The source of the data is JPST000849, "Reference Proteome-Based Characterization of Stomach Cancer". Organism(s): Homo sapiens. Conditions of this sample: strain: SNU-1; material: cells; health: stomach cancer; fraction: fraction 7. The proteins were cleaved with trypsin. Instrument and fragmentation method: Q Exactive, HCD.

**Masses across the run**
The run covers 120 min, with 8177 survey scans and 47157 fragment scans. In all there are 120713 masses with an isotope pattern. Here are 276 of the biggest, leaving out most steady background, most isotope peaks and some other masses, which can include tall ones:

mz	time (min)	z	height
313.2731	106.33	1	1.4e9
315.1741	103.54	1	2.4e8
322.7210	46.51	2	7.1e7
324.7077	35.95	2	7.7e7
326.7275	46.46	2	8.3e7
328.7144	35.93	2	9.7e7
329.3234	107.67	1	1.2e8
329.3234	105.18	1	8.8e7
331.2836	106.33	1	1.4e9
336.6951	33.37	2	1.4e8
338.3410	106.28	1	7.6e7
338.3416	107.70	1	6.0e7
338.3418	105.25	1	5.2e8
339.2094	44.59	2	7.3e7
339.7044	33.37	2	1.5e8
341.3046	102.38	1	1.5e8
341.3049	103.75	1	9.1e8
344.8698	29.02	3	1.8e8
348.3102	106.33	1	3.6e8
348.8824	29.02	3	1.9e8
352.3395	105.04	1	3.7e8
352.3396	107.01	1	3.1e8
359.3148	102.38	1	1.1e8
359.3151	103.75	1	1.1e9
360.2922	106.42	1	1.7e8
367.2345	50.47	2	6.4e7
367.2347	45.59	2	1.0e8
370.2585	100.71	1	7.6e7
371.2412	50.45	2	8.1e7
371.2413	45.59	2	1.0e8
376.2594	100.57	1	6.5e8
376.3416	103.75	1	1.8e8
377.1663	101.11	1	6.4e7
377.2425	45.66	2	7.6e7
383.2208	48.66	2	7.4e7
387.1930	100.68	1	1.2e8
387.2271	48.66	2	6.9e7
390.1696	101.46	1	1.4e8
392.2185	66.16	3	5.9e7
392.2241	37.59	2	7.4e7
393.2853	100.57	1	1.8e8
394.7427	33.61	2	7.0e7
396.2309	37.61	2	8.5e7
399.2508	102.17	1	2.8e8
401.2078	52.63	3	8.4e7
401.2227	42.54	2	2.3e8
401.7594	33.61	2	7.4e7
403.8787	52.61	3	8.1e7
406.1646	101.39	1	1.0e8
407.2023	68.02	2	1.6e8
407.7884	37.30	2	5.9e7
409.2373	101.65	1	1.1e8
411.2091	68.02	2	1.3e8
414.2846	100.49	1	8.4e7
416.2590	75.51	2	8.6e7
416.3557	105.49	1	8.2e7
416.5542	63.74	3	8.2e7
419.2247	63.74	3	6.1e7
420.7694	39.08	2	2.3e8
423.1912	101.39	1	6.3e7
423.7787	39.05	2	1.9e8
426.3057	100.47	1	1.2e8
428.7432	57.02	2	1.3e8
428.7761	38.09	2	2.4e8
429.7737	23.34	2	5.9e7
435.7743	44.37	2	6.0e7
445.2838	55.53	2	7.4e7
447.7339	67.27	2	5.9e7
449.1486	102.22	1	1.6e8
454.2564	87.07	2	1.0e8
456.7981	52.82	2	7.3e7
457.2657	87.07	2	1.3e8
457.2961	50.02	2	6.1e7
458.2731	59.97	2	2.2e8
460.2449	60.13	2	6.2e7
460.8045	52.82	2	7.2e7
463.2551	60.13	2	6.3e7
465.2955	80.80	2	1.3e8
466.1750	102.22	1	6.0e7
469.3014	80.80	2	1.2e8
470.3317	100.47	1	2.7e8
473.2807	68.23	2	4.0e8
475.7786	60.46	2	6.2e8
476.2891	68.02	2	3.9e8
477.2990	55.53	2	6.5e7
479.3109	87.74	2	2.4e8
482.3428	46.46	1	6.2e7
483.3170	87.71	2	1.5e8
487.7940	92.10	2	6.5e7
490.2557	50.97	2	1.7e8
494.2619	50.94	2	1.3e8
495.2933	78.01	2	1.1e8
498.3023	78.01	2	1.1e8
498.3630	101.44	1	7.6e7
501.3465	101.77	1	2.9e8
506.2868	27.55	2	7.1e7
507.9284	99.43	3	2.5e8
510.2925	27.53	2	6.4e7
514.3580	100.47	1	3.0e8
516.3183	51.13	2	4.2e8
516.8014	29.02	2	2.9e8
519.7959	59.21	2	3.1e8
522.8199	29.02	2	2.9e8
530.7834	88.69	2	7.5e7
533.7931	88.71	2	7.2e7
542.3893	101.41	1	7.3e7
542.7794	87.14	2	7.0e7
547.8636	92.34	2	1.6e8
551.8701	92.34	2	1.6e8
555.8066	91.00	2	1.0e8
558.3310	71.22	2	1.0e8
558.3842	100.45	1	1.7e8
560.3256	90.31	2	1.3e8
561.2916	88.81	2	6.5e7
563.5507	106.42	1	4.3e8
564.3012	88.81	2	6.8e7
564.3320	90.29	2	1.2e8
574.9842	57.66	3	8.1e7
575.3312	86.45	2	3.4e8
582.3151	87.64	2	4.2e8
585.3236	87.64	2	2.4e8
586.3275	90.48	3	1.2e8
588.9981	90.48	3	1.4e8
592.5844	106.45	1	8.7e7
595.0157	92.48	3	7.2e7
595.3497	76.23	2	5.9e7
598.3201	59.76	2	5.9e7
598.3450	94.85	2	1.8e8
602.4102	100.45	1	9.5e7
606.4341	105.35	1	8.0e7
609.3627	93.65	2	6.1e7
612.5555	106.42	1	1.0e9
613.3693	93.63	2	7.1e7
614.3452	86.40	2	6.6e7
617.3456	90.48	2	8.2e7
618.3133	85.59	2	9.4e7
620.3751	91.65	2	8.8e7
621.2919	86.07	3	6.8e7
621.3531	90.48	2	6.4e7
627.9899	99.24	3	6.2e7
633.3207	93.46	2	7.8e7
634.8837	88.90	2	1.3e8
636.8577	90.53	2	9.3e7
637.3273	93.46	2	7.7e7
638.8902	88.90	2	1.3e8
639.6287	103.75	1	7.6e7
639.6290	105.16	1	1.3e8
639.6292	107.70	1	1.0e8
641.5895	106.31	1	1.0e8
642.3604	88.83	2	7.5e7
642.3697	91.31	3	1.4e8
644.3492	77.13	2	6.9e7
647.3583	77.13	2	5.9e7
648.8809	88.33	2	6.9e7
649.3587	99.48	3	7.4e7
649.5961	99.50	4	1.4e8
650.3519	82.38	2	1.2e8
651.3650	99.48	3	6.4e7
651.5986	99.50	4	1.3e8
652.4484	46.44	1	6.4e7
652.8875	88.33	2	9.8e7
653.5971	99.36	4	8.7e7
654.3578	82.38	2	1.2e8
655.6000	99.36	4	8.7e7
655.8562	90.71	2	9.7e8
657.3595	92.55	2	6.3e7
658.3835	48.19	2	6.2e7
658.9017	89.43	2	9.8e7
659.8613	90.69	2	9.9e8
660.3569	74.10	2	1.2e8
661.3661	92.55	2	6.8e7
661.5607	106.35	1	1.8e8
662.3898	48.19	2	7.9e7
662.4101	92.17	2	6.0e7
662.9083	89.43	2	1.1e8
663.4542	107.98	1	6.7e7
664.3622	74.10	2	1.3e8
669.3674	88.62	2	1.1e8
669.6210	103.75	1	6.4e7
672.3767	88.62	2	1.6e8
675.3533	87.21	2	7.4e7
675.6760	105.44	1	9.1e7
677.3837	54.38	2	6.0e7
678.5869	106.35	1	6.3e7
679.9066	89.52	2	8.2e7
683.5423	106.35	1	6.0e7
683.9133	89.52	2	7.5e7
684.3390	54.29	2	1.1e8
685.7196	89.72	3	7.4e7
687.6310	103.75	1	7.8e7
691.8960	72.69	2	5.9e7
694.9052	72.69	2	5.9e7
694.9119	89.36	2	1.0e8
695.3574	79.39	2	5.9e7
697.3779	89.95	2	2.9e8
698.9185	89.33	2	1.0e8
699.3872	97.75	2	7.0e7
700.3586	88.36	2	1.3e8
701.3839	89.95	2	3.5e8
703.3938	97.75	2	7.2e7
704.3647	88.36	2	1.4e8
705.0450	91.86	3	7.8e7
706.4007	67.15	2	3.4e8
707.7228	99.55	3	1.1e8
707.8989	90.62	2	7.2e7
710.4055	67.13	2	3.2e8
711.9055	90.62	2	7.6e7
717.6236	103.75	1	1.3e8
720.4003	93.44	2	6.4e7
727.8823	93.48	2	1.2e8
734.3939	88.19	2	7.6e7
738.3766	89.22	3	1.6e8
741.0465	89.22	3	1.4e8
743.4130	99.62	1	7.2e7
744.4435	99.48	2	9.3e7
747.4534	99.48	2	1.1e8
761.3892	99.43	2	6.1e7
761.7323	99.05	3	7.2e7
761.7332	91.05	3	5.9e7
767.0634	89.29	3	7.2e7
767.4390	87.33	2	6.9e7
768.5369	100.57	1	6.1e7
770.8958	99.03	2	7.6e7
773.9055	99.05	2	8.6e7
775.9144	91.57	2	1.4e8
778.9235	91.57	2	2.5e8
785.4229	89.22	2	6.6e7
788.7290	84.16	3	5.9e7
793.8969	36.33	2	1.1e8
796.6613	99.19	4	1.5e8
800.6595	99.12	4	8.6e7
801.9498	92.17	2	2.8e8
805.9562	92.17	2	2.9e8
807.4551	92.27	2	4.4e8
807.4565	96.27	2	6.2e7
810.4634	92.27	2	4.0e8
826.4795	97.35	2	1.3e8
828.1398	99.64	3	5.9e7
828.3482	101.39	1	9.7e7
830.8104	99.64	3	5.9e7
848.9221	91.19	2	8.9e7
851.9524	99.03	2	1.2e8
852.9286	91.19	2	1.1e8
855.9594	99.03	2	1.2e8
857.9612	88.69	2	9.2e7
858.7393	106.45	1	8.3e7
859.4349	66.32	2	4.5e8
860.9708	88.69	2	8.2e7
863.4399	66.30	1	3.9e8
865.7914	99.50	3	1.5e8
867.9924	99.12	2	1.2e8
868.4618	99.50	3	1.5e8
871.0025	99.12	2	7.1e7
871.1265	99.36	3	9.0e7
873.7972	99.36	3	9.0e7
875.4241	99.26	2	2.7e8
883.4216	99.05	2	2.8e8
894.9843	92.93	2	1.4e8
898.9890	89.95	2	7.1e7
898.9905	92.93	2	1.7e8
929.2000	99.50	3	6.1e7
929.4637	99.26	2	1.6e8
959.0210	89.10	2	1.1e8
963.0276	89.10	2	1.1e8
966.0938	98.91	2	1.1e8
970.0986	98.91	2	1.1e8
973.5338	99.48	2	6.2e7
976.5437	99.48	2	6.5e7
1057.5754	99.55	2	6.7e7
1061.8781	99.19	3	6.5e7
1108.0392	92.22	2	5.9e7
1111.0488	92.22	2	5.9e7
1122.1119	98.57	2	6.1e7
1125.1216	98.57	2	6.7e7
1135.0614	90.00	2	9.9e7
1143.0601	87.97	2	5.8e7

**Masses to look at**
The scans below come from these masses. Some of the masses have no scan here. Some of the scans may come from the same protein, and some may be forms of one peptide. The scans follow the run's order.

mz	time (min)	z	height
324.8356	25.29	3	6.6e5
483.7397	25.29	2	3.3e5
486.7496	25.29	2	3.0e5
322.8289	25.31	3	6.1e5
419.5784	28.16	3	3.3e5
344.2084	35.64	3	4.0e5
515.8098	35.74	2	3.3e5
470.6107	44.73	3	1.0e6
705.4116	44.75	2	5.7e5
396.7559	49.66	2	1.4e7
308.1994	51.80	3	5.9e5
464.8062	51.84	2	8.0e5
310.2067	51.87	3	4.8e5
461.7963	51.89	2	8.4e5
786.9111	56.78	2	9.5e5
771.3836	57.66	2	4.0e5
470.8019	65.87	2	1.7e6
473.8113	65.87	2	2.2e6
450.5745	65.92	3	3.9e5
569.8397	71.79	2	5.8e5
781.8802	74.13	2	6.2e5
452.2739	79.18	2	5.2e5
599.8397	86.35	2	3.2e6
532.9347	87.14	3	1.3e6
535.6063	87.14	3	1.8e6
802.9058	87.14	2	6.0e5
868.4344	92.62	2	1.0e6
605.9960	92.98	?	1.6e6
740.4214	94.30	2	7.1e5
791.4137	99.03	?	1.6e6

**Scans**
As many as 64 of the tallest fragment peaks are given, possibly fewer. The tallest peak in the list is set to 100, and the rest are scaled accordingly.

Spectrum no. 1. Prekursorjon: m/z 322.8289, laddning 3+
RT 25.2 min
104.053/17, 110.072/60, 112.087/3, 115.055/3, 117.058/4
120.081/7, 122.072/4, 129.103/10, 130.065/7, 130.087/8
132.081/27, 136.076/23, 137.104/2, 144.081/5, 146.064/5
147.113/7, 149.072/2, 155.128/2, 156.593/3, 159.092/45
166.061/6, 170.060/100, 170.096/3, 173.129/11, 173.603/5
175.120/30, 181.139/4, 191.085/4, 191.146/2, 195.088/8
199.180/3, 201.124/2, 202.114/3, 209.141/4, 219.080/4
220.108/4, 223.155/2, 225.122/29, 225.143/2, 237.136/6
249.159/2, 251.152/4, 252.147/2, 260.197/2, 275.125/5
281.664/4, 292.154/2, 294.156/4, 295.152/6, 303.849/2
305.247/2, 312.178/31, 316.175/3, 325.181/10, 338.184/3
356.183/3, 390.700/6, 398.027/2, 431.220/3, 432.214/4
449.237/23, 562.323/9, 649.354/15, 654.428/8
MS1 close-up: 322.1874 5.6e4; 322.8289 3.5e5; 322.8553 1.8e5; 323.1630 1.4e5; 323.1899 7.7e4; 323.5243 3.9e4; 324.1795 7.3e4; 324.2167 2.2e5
Identified fragments:
175.120: y1
312.178: y2
156.593: y2++
449.237: y3
225.122: y3++
562.323: y4
281.664: y4++
649.354: y5
325.181: y5++
390.700: y6++
295.152: y2-NH3
432.214: y3-NH3
316.175: y5-H2O++
173.129: int(SL-CO)
191.085: int(MS-CO)
201.124: int(SL)
219.080: int(MS)
223.155: int(LH-CO)
251.152: int(LH)
275.125: int(HH)
338.184: int(SLH)
104.053: M immonium
110.072: H immonium
112.087: R-NH3 immonium
159.092: W immonium
Candidates, best first:
1) WMSLHHR, probability 0.99
From: Platelet-activating factor acetylhydrolase IB subunit alpha1 (PAFAH1B3, Q15102)

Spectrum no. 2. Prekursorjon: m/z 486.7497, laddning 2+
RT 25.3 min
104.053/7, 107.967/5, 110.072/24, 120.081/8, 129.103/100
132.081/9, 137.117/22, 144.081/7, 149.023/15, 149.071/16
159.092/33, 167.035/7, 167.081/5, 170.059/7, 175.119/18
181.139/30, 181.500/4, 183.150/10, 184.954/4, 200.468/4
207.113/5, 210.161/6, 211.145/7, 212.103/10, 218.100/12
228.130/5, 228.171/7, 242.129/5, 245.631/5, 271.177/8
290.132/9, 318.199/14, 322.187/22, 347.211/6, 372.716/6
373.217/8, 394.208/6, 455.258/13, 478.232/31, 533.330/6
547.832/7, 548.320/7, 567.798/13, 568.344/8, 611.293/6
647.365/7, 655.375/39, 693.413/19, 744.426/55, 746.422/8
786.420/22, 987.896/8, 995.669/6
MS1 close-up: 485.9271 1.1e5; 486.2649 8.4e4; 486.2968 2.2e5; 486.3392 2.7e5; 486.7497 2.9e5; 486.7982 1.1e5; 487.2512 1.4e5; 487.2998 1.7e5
Against scan 1, this peptide measures about 6.02 Da heavier. Shifted by that mass: that scan's y1 to 181.139, y2 to 318.199, y3 to 455.258, y4 to 568.344, y5 to 655.375.
Identified fragments:
181.139: y1
318.199: y2
455.258: y3
568.344: y4
655.375: y5
786.420: y6
290.132: a2
104.053: M immonium
110.072: H immonium
159.092: W immonium
Candidates, best first:
1) WMSLHHR(+6.02), probability 0.99
From: Platelet-activating factor acetylhydrolase IB subunit alpha1 (PAFAH1B3, Q15102)

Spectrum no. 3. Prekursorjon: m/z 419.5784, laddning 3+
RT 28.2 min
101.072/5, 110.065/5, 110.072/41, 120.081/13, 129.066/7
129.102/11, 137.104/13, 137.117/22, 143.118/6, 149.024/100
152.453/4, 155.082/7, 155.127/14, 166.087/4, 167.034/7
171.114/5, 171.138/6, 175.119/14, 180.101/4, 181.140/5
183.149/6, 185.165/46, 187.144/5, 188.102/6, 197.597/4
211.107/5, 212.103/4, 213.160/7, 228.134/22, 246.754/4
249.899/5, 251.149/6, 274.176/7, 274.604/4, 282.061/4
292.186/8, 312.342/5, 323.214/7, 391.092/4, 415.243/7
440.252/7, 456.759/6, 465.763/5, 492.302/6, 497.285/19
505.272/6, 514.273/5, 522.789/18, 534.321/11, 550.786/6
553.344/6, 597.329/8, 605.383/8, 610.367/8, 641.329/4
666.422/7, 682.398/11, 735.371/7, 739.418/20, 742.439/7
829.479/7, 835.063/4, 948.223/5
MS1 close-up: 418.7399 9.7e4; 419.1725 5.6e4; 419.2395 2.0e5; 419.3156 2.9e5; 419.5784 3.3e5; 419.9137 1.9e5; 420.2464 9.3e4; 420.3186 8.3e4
Identified fragments:
155.127: y1
292.186: y2
492.302: y4
605.383: y5
742.439: y6
829.479: y7
415.243: y7++
465.763: y8++
522.789: y9++
213.160: b2
137.117: y1-H2O
274.176: y2-H2O
456.759: y8-H2O++
514.273: y9-NH3++
185.165: a2
110.072: H immonium
Candidates, best first:
1) VINTSHLSIHK(+8.01), probability 0.99
From: Calpain-5 (CAPN5, O15484)

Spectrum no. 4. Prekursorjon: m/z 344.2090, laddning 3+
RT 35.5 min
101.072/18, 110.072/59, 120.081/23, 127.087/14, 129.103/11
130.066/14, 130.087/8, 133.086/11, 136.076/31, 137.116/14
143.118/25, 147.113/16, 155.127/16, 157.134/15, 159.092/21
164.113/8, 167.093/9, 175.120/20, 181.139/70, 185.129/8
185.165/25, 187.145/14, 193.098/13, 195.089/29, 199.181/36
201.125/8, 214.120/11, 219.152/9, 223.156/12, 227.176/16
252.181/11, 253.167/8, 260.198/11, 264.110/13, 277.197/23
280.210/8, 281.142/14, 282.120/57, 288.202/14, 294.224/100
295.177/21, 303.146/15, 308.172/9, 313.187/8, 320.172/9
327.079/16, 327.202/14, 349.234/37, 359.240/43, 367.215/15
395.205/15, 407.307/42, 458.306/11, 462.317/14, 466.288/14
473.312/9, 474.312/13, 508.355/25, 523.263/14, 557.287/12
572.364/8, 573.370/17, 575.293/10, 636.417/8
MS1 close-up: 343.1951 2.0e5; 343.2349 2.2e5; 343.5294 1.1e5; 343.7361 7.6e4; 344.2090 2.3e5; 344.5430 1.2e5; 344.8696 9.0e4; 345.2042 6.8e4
Identified fragments:
181.139: y1
294.224: y2
407.307: y3
508.355: y4
636.417: y5
282.120: b3
395.205: b4
523.263: b5
164.113: y1-NH3
277.197: y2-NH3
264.110: b3-H2O
308.172: int(GHI)
101.072: Q immonium
110.072: H immonium
Candidates, best first:
1) SGHIQTLLR(+6.02), probability 0.99
From: Transmembrane emp24 domain-containing protein 5 (TMED5, Q9Y3A6)

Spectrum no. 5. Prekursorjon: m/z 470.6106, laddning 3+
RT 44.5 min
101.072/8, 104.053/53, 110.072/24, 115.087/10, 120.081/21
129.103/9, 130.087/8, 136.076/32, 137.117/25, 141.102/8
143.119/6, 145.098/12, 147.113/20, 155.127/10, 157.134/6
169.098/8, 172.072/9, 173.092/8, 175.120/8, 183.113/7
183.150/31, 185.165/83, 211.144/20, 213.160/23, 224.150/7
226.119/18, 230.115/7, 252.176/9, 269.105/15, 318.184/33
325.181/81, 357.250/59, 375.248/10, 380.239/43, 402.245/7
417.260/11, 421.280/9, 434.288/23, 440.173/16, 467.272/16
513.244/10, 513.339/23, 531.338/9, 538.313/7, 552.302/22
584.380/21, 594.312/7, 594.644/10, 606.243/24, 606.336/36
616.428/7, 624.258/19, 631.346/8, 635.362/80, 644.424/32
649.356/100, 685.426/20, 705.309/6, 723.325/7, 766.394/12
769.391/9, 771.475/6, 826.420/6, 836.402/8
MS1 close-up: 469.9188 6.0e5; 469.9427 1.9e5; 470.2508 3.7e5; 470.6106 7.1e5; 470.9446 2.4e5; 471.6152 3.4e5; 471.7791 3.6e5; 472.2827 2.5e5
Identified fragments:
155.127: y1
380.239: y3
467.272: y4
538.313: y5
635.362: y6
318.184: y6++
766.394: y7
224.150: b2
434.288: b4
531.338: b5
644.424: b6
137.117: y1-H2O
417.260: b4-NH3
616.428: a6
421.280: int(PIPI)
101.072: Q immonium
104.053: M immonium
Candidates, best first:
1) SK(+8.01)PIPIMPASPQK(+8.01), probability 0.99
From: Dynamin-1-like protein (DNM1L, O00429)

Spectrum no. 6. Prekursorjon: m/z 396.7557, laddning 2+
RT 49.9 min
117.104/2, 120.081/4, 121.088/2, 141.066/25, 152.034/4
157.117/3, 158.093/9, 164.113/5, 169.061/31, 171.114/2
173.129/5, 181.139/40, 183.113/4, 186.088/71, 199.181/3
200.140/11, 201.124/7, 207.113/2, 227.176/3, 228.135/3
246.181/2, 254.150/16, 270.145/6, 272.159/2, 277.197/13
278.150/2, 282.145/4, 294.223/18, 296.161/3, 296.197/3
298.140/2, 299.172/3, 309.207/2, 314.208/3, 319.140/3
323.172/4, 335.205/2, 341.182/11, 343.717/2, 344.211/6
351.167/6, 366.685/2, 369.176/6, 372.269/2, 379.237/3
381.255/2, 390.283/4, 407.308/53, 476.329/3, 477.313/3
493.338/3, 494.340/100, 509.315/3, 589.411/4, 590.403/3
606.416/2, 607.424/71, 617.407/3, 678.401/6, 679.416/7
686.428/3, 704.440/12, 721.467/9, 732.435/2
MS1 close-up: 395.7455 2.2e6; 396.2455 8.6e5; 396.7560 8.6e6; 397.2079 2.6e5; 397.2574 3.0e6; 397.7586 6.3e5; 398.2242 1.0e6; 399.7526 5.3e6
Identified fragments:
181.139: y1
294.223: y2
407.308: y3
494.340: y4
607.424: y5
721.467: y6
186.088: b2
299.172: b3
164.113: y1-NH3
277.197: y2-NH3
390.283: y3-NH3
476.329: y4-H2O
477.313: y4-NH3
589.411: y5-H2O
590.403: y5-NH3
704.440: y6-NH3
169.061: b2-NH3
282.145: b3-NH3
369.176: b4-NH3
158.093: a2
173.129: int(LS-CO)
183.113: int(LS-H2O)
199.181: int(LL-CO)
200.140: int(NL-CO)
201.124: int(LS)
227.176: int(LL)
228.135: int(NL)
296.197: int(LSL-H2O)
314.208: int(LSL)
Candidates, best first:
1) ANLSLLR(+6.02), probability 0.99
From: Splicing factor, proline- and glutamine-rich (SFPQ, P23246)

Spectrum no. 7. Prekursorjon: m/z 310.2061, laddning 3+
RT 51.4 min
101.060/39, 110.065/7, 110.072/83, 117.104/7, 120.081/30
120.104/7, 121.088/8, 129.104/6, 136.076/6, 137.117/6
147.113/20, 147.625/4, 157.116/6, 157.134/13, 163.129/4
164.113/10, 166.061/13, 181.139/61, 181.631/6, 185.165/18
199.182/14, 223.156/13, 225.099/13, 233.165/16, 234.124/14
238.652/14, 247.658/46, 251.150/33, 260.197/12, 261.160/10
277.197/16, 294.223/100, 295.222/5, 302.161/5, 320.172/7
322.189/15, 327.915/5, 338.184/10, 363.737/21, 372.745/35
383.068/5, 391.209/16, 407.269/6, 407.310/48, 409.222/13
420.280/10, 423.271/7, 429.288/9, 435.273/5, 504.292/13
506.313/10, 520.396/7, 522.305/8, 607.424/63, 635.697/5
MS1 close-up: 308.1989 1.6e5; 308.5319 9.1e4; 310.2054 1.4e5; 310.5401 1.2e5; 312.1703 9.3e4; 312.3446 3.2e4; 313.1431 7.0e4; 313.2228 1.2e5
Identified fragments:
181.139: y1
294.223: y2
407.310: y3
520.396: y4
607.424: y5
372.745: y6++
429.288: y7++
322.189: b3
409.222: b4
522.305: b5
163.129: y1-H2O
164.113: y1-NH3
277.197: y2-NH3
363.737: y6-H2O++
420.280: y7-H2O++
391.209: b4-H2O
504.292: b5-H2O
157.134: a2
223.156: int(LH-CO)
225.099: int(HS)
251.150: int(LH)
320.172: int(LHS-H2O)
338.184: int(LHS)
110.072: H immonium
Candidates, best first:
1) ALHSLLLR(+6.02), probability 0.99
From: Platelet-activating factor acetylhydrolase IB subunit alpha1 (PAFAH1B3, Q15102)

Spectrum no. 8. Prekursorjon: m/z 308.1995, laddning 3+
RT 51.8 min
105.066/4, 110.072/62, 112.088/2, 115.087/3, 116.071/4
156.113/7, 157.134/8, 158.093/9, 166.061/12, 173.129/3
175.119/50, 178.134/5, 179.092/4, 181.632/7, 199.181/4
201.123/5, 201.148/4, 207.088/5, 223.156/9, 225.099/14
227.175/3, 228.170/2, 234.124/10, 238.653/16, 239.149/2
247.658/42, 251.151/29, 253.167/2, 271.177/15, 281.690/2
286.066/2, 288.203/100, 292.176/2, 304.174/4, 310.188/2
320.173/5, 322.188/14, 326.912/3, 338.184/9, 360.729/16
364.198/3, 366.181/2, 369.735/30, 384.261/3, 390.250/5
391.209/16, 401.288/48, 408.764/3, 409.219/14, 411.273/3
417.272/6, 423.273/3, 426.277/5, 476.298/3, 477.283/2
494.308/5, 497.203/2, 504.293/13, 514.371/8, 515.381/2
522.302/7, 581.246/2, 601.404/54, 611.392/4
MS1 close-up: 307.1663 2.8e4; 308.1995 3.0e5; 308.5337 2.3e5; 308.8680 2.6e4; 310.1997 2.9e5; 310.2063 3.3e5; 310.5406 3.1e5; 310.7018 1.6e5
Against scan 7, the neutral mass is about 6.02 Da lighter. The peaks in common include that scan's b3, b4 and b5. Moved by the same mass: that scan's y1 to 175.119, y2 to 288.203, y3 to 401.288, y4 to 514.371, y5 to 601.404.
Identified fragments:
175.119: y1
288.203: y2
401.288: y3
201.148: y3++
514.371: y4
601.404: y5
369.735: y6++
426.277: y7++
322.188: b3
409.219: b4
522.302: b5
158.093: y1-NH3
271.177: y2-NH3
384.261: y3-NH3
360.729: y6-H2O++
417.272: y7-H2O++
304.174: b3-H2O
391.209: b4-H2O
504.293: b5-H2O
157.134: a2
494.308: a5
173.129: int(SL-CO)
199.181: int(LL-CO)
201.123: int(SL)
207.088: int(HS-H2O)
223.156: int(LH-CO)
225.099: int(HS)
227.175: int(LL)
251.151: int(LH)
320.173: int(LHS-H2O)
338.184: int(LHS)
110.072: H immonium
112.088: R-NH3 immonium
Candidates, best first:
1) ALHSLLLR, probability 0.99
From: Platelet-activating factor acetylhydrolase IB subunit alpha1 (PAFAH1B3, Q15102)

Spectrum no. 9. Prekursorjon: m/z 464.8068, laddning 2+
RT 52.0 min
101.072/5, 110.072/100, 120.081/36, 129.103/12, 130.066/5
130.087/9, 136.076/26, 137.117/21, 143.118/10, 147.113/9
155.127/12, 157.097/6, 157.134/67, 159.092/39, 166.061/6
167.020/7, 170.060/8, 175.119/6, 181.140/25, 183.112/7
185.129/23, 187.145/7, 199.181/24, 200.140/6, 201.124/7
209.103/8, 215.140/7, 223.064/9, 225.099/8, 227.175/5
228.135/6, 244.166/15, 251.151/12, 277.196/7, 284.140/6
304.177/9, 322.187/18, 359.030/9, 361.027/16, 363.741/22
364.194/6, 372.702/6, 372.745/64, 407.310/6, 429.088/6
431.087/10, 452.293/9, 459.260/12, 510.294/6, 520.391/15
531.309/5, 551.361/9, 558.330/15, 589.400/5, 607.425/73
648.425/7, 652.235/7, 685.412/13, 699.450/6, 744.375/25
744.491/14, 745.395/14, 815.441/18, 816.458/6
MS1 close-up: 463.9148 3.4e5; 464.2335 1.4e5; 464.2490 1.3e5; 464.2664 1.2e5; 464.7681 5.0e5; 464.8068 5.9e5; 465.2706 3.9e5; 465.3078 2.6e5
The same neutral mass as scan 7, at another charge. Recurring here: scan 7's b3, y1, y3, y4, y5 and y6++.
Identified fragments:
181.140: y1
407.310: y3
520.391: y4
607.425: y5
744.491: y6
372.745: y6++
185.129: b2
322.187: b3
277.196: y2-NH3
363.741: y6-H2O++
304.177: b3-H2O
157.134: a2
183.112: int(SL-H2O)
199.181: int(LL-CO)
201.124: int(SL)
225.099: int(HS)
227.175: int(LL)
251.151: int(LH)
110.072: H immonium
Candidates, best first:
1) ALHSLLLR(+6.02), probability 0.98
From: Platelet-activating factor acetylhydrolase IB subunit alpha1 (PAFAH1B3, Q15102)

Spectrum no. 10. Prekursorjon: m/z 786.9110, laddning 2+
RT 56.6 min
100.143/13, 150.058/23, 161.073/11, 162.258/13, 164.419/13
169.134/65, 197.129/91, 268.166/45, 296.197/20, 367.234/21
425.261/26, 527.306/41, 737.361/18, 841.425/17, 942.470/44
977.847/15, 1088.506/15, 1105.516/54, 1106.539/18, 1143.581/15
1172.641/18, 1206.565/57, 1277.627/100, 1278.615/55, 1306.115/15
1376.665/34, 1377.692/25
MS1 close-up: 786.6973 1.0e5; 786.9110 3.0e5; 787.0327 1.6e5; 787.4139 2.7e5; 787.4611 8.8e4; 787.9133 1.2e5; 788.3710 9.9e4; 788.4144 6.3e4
Identified fragments:
425.261: y3
841.425: y7
942.470: y8
1105.516: y9
1206.565: y10
1277.627: y11
1376.665: y12
737.361: y13++
197.129: b2
296.197: b3
367.234: b4
1088.506: y9-NH3
169.134: a2
268.166: int(PVA)
Candidates, best first:
1) VPVATYTNSSQPFR(+6.02), probability 0.99
From: DNA polymerase delta subunit 2 (POLD2, P49005)

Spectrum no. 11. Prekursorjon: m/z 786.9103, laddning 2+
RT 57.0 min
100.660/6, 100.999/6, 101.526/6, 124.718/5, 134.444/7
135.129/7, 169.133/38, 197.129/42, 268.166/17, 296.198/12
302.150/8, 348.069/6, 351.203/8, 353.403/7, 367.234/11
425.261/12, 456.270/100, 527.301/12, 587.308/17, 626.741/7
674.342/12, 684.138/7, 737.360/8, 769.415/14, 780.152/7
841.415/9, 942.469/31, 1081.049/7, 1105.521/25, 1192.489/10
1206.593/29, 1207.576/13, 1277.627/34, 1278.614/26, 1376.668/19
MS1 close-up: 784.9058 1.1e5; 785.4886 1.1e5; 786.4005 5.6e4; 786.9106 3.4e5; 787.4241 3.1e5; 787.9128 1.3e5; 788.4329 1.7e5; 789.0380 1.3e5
Same precursor as scan 10 and at about the same time. Shared peaks include that scan's b3, b4, y3, y7, y8, y9, y11 and y12.
Identified fragments:
425.261: y3
841.415: y7
942.469: y8
1105.521: y9
1206.593: y10
1277.627: y11
1376.668: y12
197.129: b2
296.198: b3
367.234: b4
169.133: a2
268.166: int(PVA)
Candidates, best first:
1) VPVATYTNSSQPFR(+6.02), probability 0.99
From: DNA polymerase delta subunit 2 (POLD2, P49005)

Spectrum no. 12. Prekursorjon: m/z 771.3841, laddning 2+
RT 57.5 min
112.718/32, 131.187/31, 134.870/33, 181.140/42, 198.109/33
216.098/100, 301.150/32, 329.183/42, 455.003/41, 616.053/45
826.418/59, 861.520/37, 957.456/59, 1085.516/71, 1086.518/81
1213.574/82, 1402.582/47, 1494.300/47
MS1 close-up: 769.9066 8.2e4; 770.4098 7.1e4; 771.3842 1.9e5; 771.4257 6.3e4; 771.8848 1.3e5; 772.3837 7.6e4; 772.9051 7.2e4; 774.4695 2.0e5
Identified fragments:
181.140: y1
826.418: y6
957.456: y7
1085.516: y9
1213.574: y10
216.098: b2
329.183: b3
1086.518: y9 isotope
Candidates, best first:
1) SQLQGAMQQFNQR(+6.02), probability 0.99
From: E3 ubiquitin-protein ligase Itchy homolog (ITCH, Q96J02)

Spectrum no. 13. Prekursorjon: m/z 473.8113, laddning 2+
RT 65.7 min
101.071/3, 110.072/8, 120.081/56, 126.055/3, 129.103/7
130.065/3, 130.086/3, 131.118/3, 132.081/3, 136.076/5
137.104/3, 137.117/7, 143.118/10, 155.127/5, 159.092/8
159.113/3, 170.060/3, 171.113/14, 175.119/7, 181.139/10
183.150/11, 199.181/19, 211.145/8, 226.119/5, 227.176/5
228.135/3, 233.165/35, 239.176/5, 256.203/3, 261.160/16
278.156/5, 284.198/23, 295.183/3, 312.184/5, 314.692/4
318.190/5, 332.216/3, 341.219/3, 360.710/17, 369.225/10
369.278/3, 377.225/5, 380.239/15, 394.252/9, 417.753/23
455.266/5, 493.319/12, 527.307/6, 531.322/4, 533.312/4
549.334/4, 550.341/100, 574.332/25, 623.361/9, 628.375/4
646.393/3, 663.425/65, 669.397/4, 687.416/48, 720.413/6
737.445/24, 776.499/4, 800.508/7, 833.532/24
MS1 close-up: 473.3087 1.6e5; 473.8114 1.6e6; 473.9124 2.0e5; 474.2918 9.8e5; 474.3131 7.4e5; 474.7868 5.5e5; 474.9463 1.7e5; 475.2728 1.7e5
Identified fragments:
181.139: y1
295.183: y2
394.252: y3
493.319: y4
550.341: y5
663.425: y6
332.216: y6++
833.532: y8
171.113: b2
284.198: b3
278.156: y2-NH3
377.225: y3-NH3
533.312: y5-NH3
646.393: y6-NH3
143.118: a2
256.203: a3
199.181: int(II-CO)
227.176: int(II)
341.219: int(GIIG)
Candidates, best first:
1) LGIIGVVNR(+6.02), probability 0.99
From: Dynamin-1-like protein (DNM1L, O00429)

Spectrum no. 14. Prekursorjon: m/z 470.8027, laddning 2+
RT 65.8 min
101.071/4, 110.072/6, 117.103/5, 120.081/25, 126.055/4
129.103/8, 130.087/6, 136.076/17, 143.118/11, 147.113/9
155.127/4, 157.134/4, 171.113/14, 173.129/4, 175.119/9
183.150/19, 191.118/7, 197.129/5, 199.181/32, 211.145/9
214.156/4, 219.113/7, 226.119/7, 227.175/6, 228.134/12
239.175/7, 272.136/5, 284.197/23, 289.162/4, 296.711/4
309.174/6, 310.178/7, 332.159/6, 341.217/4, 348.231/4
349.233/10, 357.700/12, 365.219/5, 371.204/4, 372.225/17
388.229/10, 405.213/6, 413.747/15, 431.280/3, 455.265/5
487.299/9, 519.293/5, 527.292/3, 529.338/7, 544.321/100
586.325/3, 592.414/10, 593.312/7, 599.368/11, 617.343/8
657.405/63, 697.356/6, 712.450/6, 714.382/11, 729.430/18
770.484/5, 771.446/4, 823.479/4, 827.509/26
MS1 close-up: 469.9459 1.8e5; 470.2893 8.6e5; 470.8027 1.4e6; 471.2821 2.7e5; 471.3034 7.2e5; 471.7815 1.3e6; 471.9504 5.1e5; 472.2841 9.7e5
Compared with scan 13, the neutral mass is about 6.02 Da lighter. The peaks in common include scan 13's b2 and b3. Moved by the same mass: scan 13's y1 to 175.119, y2 to 289.162, y3 to 388.229, y4 to 487.299, y5 to 544.321.
Identified fragments:
175.119: y1
289.162: y2
388.229: y3
487.299: y4
544.321: y5
657.405: y6
770.484: y7
827.509: y8
171.113: b2
284.197: b3
272.136: y2-NH3
371.204: y3-NH3
527.292: y5-NH3
143.118: a2
199.181: int(II-CO)
227.175: int(II)
341.217: int(GIIG)
Candidates, best first:
1) LGIIGVVNR, probability 0.99
From: Dynamin-1-like protein (DNM1L, O00429)

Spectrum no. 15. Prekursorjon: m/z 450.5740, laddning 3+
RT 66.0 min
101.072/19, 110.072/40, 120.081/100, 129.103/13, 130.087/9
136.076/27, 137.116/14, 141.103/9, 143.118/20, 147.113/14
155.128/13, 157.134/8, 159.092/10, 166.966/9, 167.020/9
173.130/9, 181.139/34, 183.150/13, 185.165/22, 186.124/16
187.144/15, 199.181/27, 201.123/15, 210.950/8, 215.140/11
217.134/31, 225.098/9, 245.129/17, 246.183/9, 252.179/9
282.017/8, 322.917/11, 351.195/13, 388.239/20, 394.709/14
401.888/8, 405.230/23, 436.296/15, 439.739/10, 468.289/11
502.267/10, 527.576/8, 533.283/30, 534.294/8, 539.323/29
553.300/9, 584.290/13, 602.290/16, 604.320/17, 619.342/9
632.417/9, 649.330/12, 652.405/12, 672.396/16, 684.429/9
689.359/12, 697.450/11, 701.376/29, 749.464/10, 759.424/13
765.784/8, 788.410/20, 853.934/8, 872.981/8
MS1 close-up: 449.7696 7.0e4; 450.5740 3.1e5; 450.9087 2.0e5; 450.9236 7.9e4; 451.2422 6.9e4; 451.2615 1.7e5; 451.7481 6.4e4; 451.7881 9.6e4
Identified fragments:
181.139: y1
405.230: y3
533.283: y4
604.320: y5
701.376: y6
351.195: y6++
788.410: y7
394.709: y7++
553.300: y10++
245.129: b2
649.330: b6
217.134: a2
502.267: int(PFGIS)
101.072: Q immonium
110.072: H immonium
120.081: F immonium
Candidates, best first:
1) FPFGISPAQSHR(+6.02), probability 0.99
From: AT-rich interactive domain-containing protein 1A (ARID1A, O14497)

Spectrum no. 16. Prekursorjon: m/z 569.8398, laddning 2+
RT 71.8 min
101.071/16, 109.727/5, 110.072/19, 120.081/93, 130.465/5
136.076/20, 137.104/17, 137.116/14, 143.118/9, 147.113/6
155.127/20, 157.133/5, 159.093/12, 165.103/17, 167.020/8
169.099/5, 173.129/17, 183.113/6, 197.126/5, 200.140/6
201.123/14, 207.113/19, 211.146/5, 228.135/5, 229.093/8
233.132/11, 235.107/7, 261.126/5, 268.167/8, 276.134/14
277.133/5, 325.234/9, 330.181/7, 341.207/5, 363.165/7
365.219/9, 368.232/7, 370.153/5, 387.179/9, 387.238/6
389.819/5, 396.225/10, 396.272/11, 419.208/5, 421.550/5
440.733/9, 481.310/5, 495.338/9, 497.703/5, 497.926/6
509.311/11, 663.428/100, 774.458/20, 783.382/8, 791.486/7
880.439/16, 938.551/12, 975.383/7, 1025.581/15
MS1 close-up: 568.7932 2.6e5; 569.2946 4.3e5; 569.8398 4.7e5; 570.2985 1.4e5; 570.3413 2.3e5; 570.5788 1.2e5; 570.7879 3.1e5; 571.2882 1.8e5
Identified fragments:
155.127: y1
325.234: y3
396.272: y4
495.338: y5
663.428: y7
791.486: y8
938.551: y9
1025.581: y10
201.123: b2
137.116: y1-H2O
774.458: y8-NH3
183.113: b2-H2O
330.181: b3-H2O
173.129: a2
169.099: int(PA)
207.113: int(SF-CO)
228.135: int(VAG)
235.107: int(SF)
268.167: int(PAV)
276.134: int(FQ)
363.165: int(SFQ)
396.225: int(QPAV)
509.311: int(PAVAGI)
101.071: Q immonium
120.081: F immonium
Candidates, best first:
1) ISFQPAVAGIK(+8.01), probability 0.99
From: Integral membrane protein 2C (ITM2C, Q9NQX7)

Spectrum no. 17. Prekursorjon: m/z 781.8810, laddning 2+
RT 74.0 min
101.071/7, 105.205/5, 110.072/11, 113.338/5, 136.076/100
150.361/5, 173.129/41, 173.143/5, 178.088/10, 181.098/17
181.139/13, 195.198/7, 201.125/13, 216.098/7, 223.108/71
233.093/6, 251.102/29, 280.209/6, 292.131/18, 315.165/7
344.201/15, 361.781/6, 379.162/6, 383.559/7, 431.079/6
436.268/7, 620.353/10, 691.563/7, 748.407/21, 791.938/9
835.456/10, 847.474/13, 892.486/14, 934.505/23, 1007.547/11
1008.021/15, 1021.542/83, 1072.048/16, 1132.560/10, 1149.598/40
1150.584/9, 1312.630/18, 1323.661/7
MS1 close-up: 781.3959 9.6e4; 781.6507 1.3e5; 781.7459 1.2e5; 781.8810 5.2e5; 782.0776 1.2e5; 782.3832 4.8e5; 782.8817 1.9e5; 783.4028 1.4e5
Identified fragments:
181.139: y1
344.201: y2
620.353: y4
748.407: y5
847.474: y6
934.505: y7
1021.542: y8
1149.598: y9
251.102: b2
1132.560: y9-NH3
233.093: b2-H2O
223.108: a2
216.098: int(QS)
292.131: int(YQ)
315.165: int(SVQ)
379.162: int(YQS)
101.071: Q immonium
136.076: Y immonium
Candidates, best first:
1) SYYQSSVQYLYR(+6.02), probability 0.99
From: Dynein axonemal assembly factor 5 (DNAAF5, Q86Y56)

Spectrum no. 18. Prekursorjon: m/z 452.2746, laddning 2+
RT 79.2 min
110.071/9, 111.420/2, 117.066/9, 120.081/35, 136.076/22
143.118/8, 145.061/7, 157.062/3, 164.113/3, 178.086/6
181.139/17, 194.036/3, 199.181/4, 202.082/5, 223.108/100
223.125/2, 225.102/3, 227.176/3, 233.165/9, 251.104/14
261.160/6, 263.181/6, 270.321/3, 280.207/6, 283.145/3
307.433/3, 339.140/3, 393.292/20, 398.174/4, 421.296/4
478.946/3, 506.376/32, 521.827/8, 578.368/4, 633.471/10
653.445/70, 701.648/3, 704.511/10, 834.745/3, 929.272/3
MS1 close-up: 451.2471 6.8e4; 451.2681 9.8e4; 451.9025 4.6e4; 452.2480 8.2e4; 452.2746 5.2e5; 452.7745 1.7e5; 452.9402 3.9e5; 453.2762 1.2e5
Identified fragments:
181.139: y1
280.207: y2
393.292: y3
506.376: y4
653.445: y5
251.104: b2
398.174: b3
164.113: y1-NH3
263.181: y2-NH3
223.108: a2
199.181: int(LI-CO)
227.176: int(LI)
233.165: int(FL-CO)
261.160: int(FL)
120.081: F immonium
136.076: Y immonium
Candidates, best first:
1) SYFLIVR(+6.02), probability 0.99
From: Dynamin-1-like protein (DNM1L, O00429)

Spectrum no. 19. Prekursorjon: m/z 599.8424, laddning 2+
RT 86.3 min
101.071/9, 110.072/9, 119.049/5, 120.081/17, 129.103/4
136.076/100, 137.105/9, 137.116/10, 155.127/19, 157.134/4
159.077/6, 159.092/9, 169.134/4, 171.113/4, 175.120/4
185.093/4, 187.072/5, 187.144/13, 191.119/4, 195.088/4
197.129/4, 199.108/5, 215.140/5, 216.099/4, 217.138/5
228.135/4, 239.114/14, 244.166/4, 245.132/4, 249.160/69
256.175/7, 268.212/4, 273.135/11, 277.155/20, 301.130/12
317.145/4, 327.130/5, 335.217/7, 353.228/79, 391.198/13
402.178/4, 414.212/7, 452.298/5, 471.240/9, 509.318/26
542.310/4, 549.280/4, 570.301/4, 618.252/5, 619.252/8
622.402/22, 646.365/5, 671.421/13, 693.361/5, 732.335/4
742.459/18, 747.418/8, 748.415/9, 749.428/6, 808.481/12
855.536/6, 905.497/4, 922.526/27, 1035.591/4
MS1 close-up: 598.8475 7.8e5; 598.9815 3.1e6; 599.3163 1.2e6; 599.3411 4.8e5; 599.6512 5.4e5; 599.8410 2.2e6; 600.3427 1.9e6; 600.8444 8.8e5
Identified fragments:
155.127: y1
256.175: y2
353.228: y3
452.298: y4
509.318: y5
622.402: y6
808.481: y7
922.526: y8
277.155: b2
391.198: b3
137.116: y1-H2O
335.217: y3-H2O
905.497: y8-NH3
249.160: a2
169.134: int(VP-CO)
171.113: int(IG)
197.129: int(VP)
199.108: int(PT)
228.135: int(LN)
273.135: int(NW-CO)
301.130: int(NW)
414.212: int(LNW)
471.240: int(NWIG)
136.076: Y immonium
159.092: W immonium
Candidates, best first:
1) YLNWIGVPTK(+8.01), probability 0.99
From: 6-phosphofructo-2-kinase/fructose-2,6-bisphosphatase 2 (PFKFB2, O60825) (or a close relative)

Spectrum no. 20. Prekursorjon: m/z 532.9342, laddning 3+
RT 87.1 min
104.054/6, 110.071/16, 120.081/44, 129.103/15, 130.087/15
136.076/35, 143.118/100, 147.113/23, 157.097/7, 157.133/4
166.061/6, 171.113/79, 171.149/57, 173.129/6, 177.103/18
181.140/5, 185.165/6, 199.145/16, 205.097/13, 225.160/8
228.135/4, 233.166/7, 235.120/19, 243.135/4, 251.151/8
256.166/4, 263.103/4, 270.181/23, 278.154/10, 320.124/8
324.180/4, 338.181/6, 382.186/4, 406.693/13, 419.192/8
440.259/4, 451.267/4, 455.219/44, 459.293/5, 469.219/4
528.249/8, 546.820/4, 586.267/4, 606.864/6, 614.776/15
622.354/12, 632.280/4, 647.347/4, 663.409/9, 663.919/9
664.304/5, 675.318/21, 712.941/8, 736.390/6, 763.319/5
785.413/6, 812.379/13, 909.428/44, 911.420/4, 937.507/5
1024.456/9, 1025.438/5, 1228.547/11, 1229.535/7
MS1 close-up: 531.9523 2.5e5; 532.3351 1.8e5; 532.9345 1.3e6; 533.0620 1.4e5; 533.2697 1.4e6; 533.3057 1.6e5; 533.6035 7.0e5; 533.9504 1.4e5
Identified fragments:
147.113: y1
278.154: y2
528.249: y4
675.318: y5
812.379: y6
406.693: y6++
909.428: y7
455.219: y7++
1024.456: y8
586.267: y9++
1228.547: y10
614.776: y10++
171.113: b2
270.181: b3
785.413: b8
129.103: y1-H2O
130.087: y1-NH3
143.118: a2
157.097: int(VG)
171.149: int(VV-CO)
177.103: int(GF-CO)
199.145: int(VV)
205.097: int(GF)
235.120: int(PH)
256.166: int(VVG)
263.103: int(FD)
320.124: int(GFD)
382.186: int(PHF)
419.192: int(VGFD)
469.219: int(PHFS)
632.280: int(PHFSY)
763.319: int(PHFSYM)
104.054: M immonium
110.071: H immonium
120.081: F immonium
136.076: Y immonium
Candidates, best first:
1) AVVVGFDPHFSYMK, probability 0.99
From: Glycerol-3-phosphate phosphatase (PGP, A6NDG6)

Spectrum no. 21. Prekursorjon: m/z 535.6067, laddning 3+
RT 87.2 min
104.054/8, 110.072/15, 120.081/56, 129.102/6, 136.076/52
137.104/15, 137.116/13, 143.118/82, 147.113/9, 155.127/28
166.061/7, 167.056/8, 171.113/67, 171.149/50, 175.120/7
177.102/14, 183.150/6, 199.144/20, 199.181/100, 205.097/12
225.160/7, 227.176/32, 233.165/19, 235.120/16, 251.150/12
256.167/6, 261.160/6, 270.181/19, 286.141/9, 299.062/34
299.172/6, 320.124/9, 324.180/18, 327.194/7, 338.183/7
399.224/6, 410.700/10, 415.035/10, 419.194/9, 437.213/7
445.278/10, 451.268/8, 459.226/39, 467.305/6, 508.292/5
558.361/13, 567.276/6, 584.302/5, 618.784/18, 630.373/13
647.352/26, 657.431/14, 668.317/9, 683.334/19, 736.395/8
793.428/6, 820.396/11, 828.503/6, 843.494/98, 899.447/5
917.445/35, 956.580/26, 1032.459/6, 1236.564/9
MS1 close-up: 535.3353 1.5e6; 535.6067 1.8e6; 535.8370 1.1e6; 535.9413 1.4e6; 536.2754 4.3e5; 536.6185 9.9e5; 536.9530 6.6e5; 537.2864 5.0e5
Relative to scan 20, the neutral mass is about 8.02 Da heavier. The peaks in common include that scan's b2 and b3. Shifted by that mass, divided by the ion's charge: that scan's y1 to 155.127, y5 to 683.334, y6 to 820.396, y6++ to 410.700, y7 to 917.445.
Identified fragments:
155.127: y1
683.334: y5
820.396: y6
410.700: y6++
917.445: y7
459.226: y7++
1236.564: y10
618.784: y10++
668.317: y11++
171.113: b2
270.181: b3
137.116: y1-H2O
143.118: a2
256.167: int(VVG)
320.124: int(GFD)
419.194: int(VGFD)
104.054: M immonium
110.072: H immonium
120.081: F immonium
136.076: Y immonium
Candidates, best first:
1) AVVVGFDPHFSYMK(+8.01), probability 0.99
From: Glycerol-3-phosphate phosphatase (PGP, A6NDG6)

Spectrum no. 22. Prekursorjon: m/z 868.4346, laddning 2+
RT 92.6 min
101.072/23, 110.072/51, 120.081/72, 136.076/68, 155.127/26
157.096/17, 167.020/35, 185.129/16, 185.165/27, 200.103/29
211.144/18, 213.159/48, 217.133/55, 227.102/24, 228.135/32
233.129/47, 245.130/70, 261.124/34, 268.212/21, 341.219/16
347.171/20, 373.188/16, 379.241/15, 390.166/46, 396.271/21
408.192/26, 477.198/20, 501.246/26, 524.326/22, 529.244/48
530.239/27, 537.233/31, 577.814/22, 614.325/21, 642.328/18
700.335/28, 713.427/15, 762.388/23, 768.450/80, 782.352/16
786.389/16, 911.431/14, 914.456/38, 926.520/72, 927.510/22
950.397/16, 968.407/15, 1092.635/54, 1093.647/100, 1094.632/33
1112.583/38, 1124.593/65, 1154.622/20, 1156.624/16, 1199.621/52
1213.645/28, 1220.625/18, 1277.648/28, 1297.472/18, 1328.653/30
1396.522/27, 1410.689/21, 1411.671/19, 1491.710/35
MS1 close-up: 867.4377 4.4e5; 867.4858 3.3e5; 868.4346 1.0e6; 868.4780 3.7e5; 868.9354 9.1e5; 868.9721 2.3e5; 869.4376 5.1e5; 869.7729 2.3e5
Identified fragments:
155.127: y1
268.212: y2
396.271: y3
524.326: y4
768.450: y6
926.520: y8
1112.583: y9
1199.621: y10
1328.653: y11
1491.710: y12
245.130: b2
408.192: b3
537.233: b4
968.407: b8
379.241: y3-NH3
786.389: y13-NH3++
950.397: b8-H2O
217.133: a2
373.188: int(PFQ)
390.166: int(PYE)
477.198: int(PYES)
501.246: int(PFQQ)
614.325: int(PFQQL)
101.072: Q immonium
120.081: F immonium
136.076: Y immonium
Candidates, best first:
1) FPYESWGTPFQQLK(+8.01), probability 0.99
From: Dual specificity mitogen-activated protein kinase kinase 3 (MAP2K3, P46734)

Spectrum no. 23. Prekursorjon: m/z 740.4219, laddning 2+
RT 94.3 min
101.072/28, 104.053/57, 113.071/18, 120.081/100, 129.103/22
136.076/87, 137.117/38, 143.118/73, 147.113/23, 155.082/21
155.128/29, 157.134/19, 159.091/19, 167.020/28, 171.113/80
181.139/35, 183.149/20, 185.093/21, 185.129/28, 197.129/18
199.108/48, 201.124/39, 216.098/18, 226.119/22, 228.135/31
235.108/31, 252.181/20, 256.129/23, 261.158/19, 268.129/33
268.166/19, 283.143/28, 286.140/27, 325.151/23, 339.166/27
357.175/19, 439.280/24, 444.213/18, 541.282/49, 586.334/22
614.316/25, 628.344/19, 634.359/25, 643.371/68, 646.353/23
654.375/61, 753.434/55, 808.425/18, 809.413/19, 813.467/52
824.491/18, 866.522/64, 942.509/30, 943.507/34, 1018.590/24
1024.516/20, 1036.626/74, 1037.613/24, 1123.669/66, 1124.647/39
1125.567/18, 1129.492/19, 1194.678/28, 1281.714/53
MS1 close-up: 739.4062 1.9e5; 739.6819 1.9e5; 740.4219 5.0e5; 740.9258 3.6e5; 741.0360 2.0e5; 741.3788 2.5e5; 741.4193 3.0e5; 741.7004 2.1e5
Identified fragments:
181.139: y1
541.282: y5
654.375: y6
753.434: y7
866.522: y8
1036.626: y10
1123.669: y11
1194.678: y12
1281.714: y13
199.108: b2
286.140: b3
357.175: b4
444.213: b5
614.316: b7
268.129: b3-H2O
339.166: b4-H2O
171.113: a2
216.098: int(ASG)
256.129: int(PSA)
104.053: M immonium
Candidates, best first:
1) TPSASGLLVLASAMR(+6.02), probability 0.99
From: Dynein axonemal assembly factor 5 (DNAAF5, Q86Y56)

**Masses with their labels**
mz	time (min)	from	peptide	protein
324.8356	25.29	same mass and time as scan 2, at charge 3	WMSLHHR(+6.02)	PAFAH1B3
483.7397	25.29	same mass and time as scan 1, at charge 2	WMSLHHR	PAFAH1B3
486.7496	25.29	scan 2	WMSLHHR(+6.02)	PAFAH1B3
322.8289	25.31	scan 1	WMSLHHR	PAFAH1B3
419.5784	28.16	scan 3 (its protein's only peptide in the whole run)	VINTSHLSIHK(+8.01)	CAPN5 (rests on one peptide)
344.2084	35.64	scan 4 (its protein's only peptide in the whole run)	SGHIQTLLR(+6.02)	TMED5 (rests on one peptide)
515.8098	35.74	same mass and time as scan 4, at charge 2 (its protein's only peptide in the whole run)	SGHIQTLLR(+6.02)	TMED5 (rests on one peptide)
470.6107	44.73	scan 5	SK(+8.01)PIPIMPASPQK(+8.01)	DNM1L
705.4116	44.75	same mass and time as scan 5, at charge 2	SK(+8.01)PIPIMPASPQK(+8.01)	DNM1L
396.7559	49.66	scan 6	ANLSLLR(+6.02)	SFPQ
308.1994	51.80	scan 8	ALHSLLLR	PAFAH1B3
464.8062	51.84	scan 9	ALHSLLLR(+6.02)	PAFAH1B3
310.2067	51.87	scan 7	ALHSLLLR(+6.02)	PAFAH1B3
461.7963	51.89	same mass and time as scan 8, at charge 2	ALHSLLLR	PAFAH1B3
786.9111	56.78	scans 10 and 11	VPVATYTNSSQPFR(+6.02)	POLD2
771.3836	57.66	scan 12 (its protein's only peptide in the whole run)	SQLQGAMQQFNQR(+6.02)	ITCH (rests on one peptide)
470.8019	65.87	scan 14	LGIIGVVNR	DNM1L
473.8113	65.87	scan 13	LGIIGVVNR(+6.02)	DNM1L
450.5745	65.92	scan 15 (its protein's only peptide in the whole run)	FPFGISPAQSHR(+6.02)	ARID1A (rests on one peptide)
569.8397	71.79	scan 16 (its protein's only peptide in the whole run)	ISFQPAVAGIK(+8.01)	ITM2C (rests on one peptide)
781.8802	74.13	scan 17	SYYQSSVQYLYR(+6.02)	DNAAF5
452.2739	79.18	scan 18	SYFLIVR(+6.02)	DNM1L
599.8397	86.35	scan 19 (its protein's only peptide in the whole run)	YLNWIGVPTK(+8.01)	PFKFB2 (or a close relative) (rests on one peptide)
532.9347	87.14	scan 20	AVVVGFDPHFSYMK	PGP
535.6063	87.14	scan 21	AVVVGFDPHFSYMK(+8.01)	PGP
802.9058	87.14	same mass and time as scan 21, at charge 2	AVVVGFDPHFSYMK(+8.01)	PGP
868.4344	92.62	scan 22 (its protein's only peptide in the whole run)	FPYESWGTPFQQLK(+8.01)	MAP2K3 (rests on one peptide)
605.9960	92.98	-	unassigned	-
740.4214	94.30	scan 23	TPSASGLLVLASAMR(+6.02)	DNAAF5
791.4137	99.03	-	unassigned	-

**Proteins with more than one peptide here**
- Scans 1, 2, 7, 8 and 9: 2 peptides of Platelet-activating factor acetylhydrolase IB subunit alpha1 (PAFAH1B3, Q15102). These scans cover residues 23-29 and 207-214 of its 231 residues.
- Scans 5, 13, 14 and 18: 3 peptides of Dynamin-1-like protein (DNM1L, O00429). These scans cover residues 239-247, 607-619 and 653-659 of its 736 residues.
- Scans 17 and 23: 2 peptides of Dynein axonemal assembly factor 5 (DNAAF5, Q86Y56). These scans cover residues 447-461 and 781-792 of its 855 residues.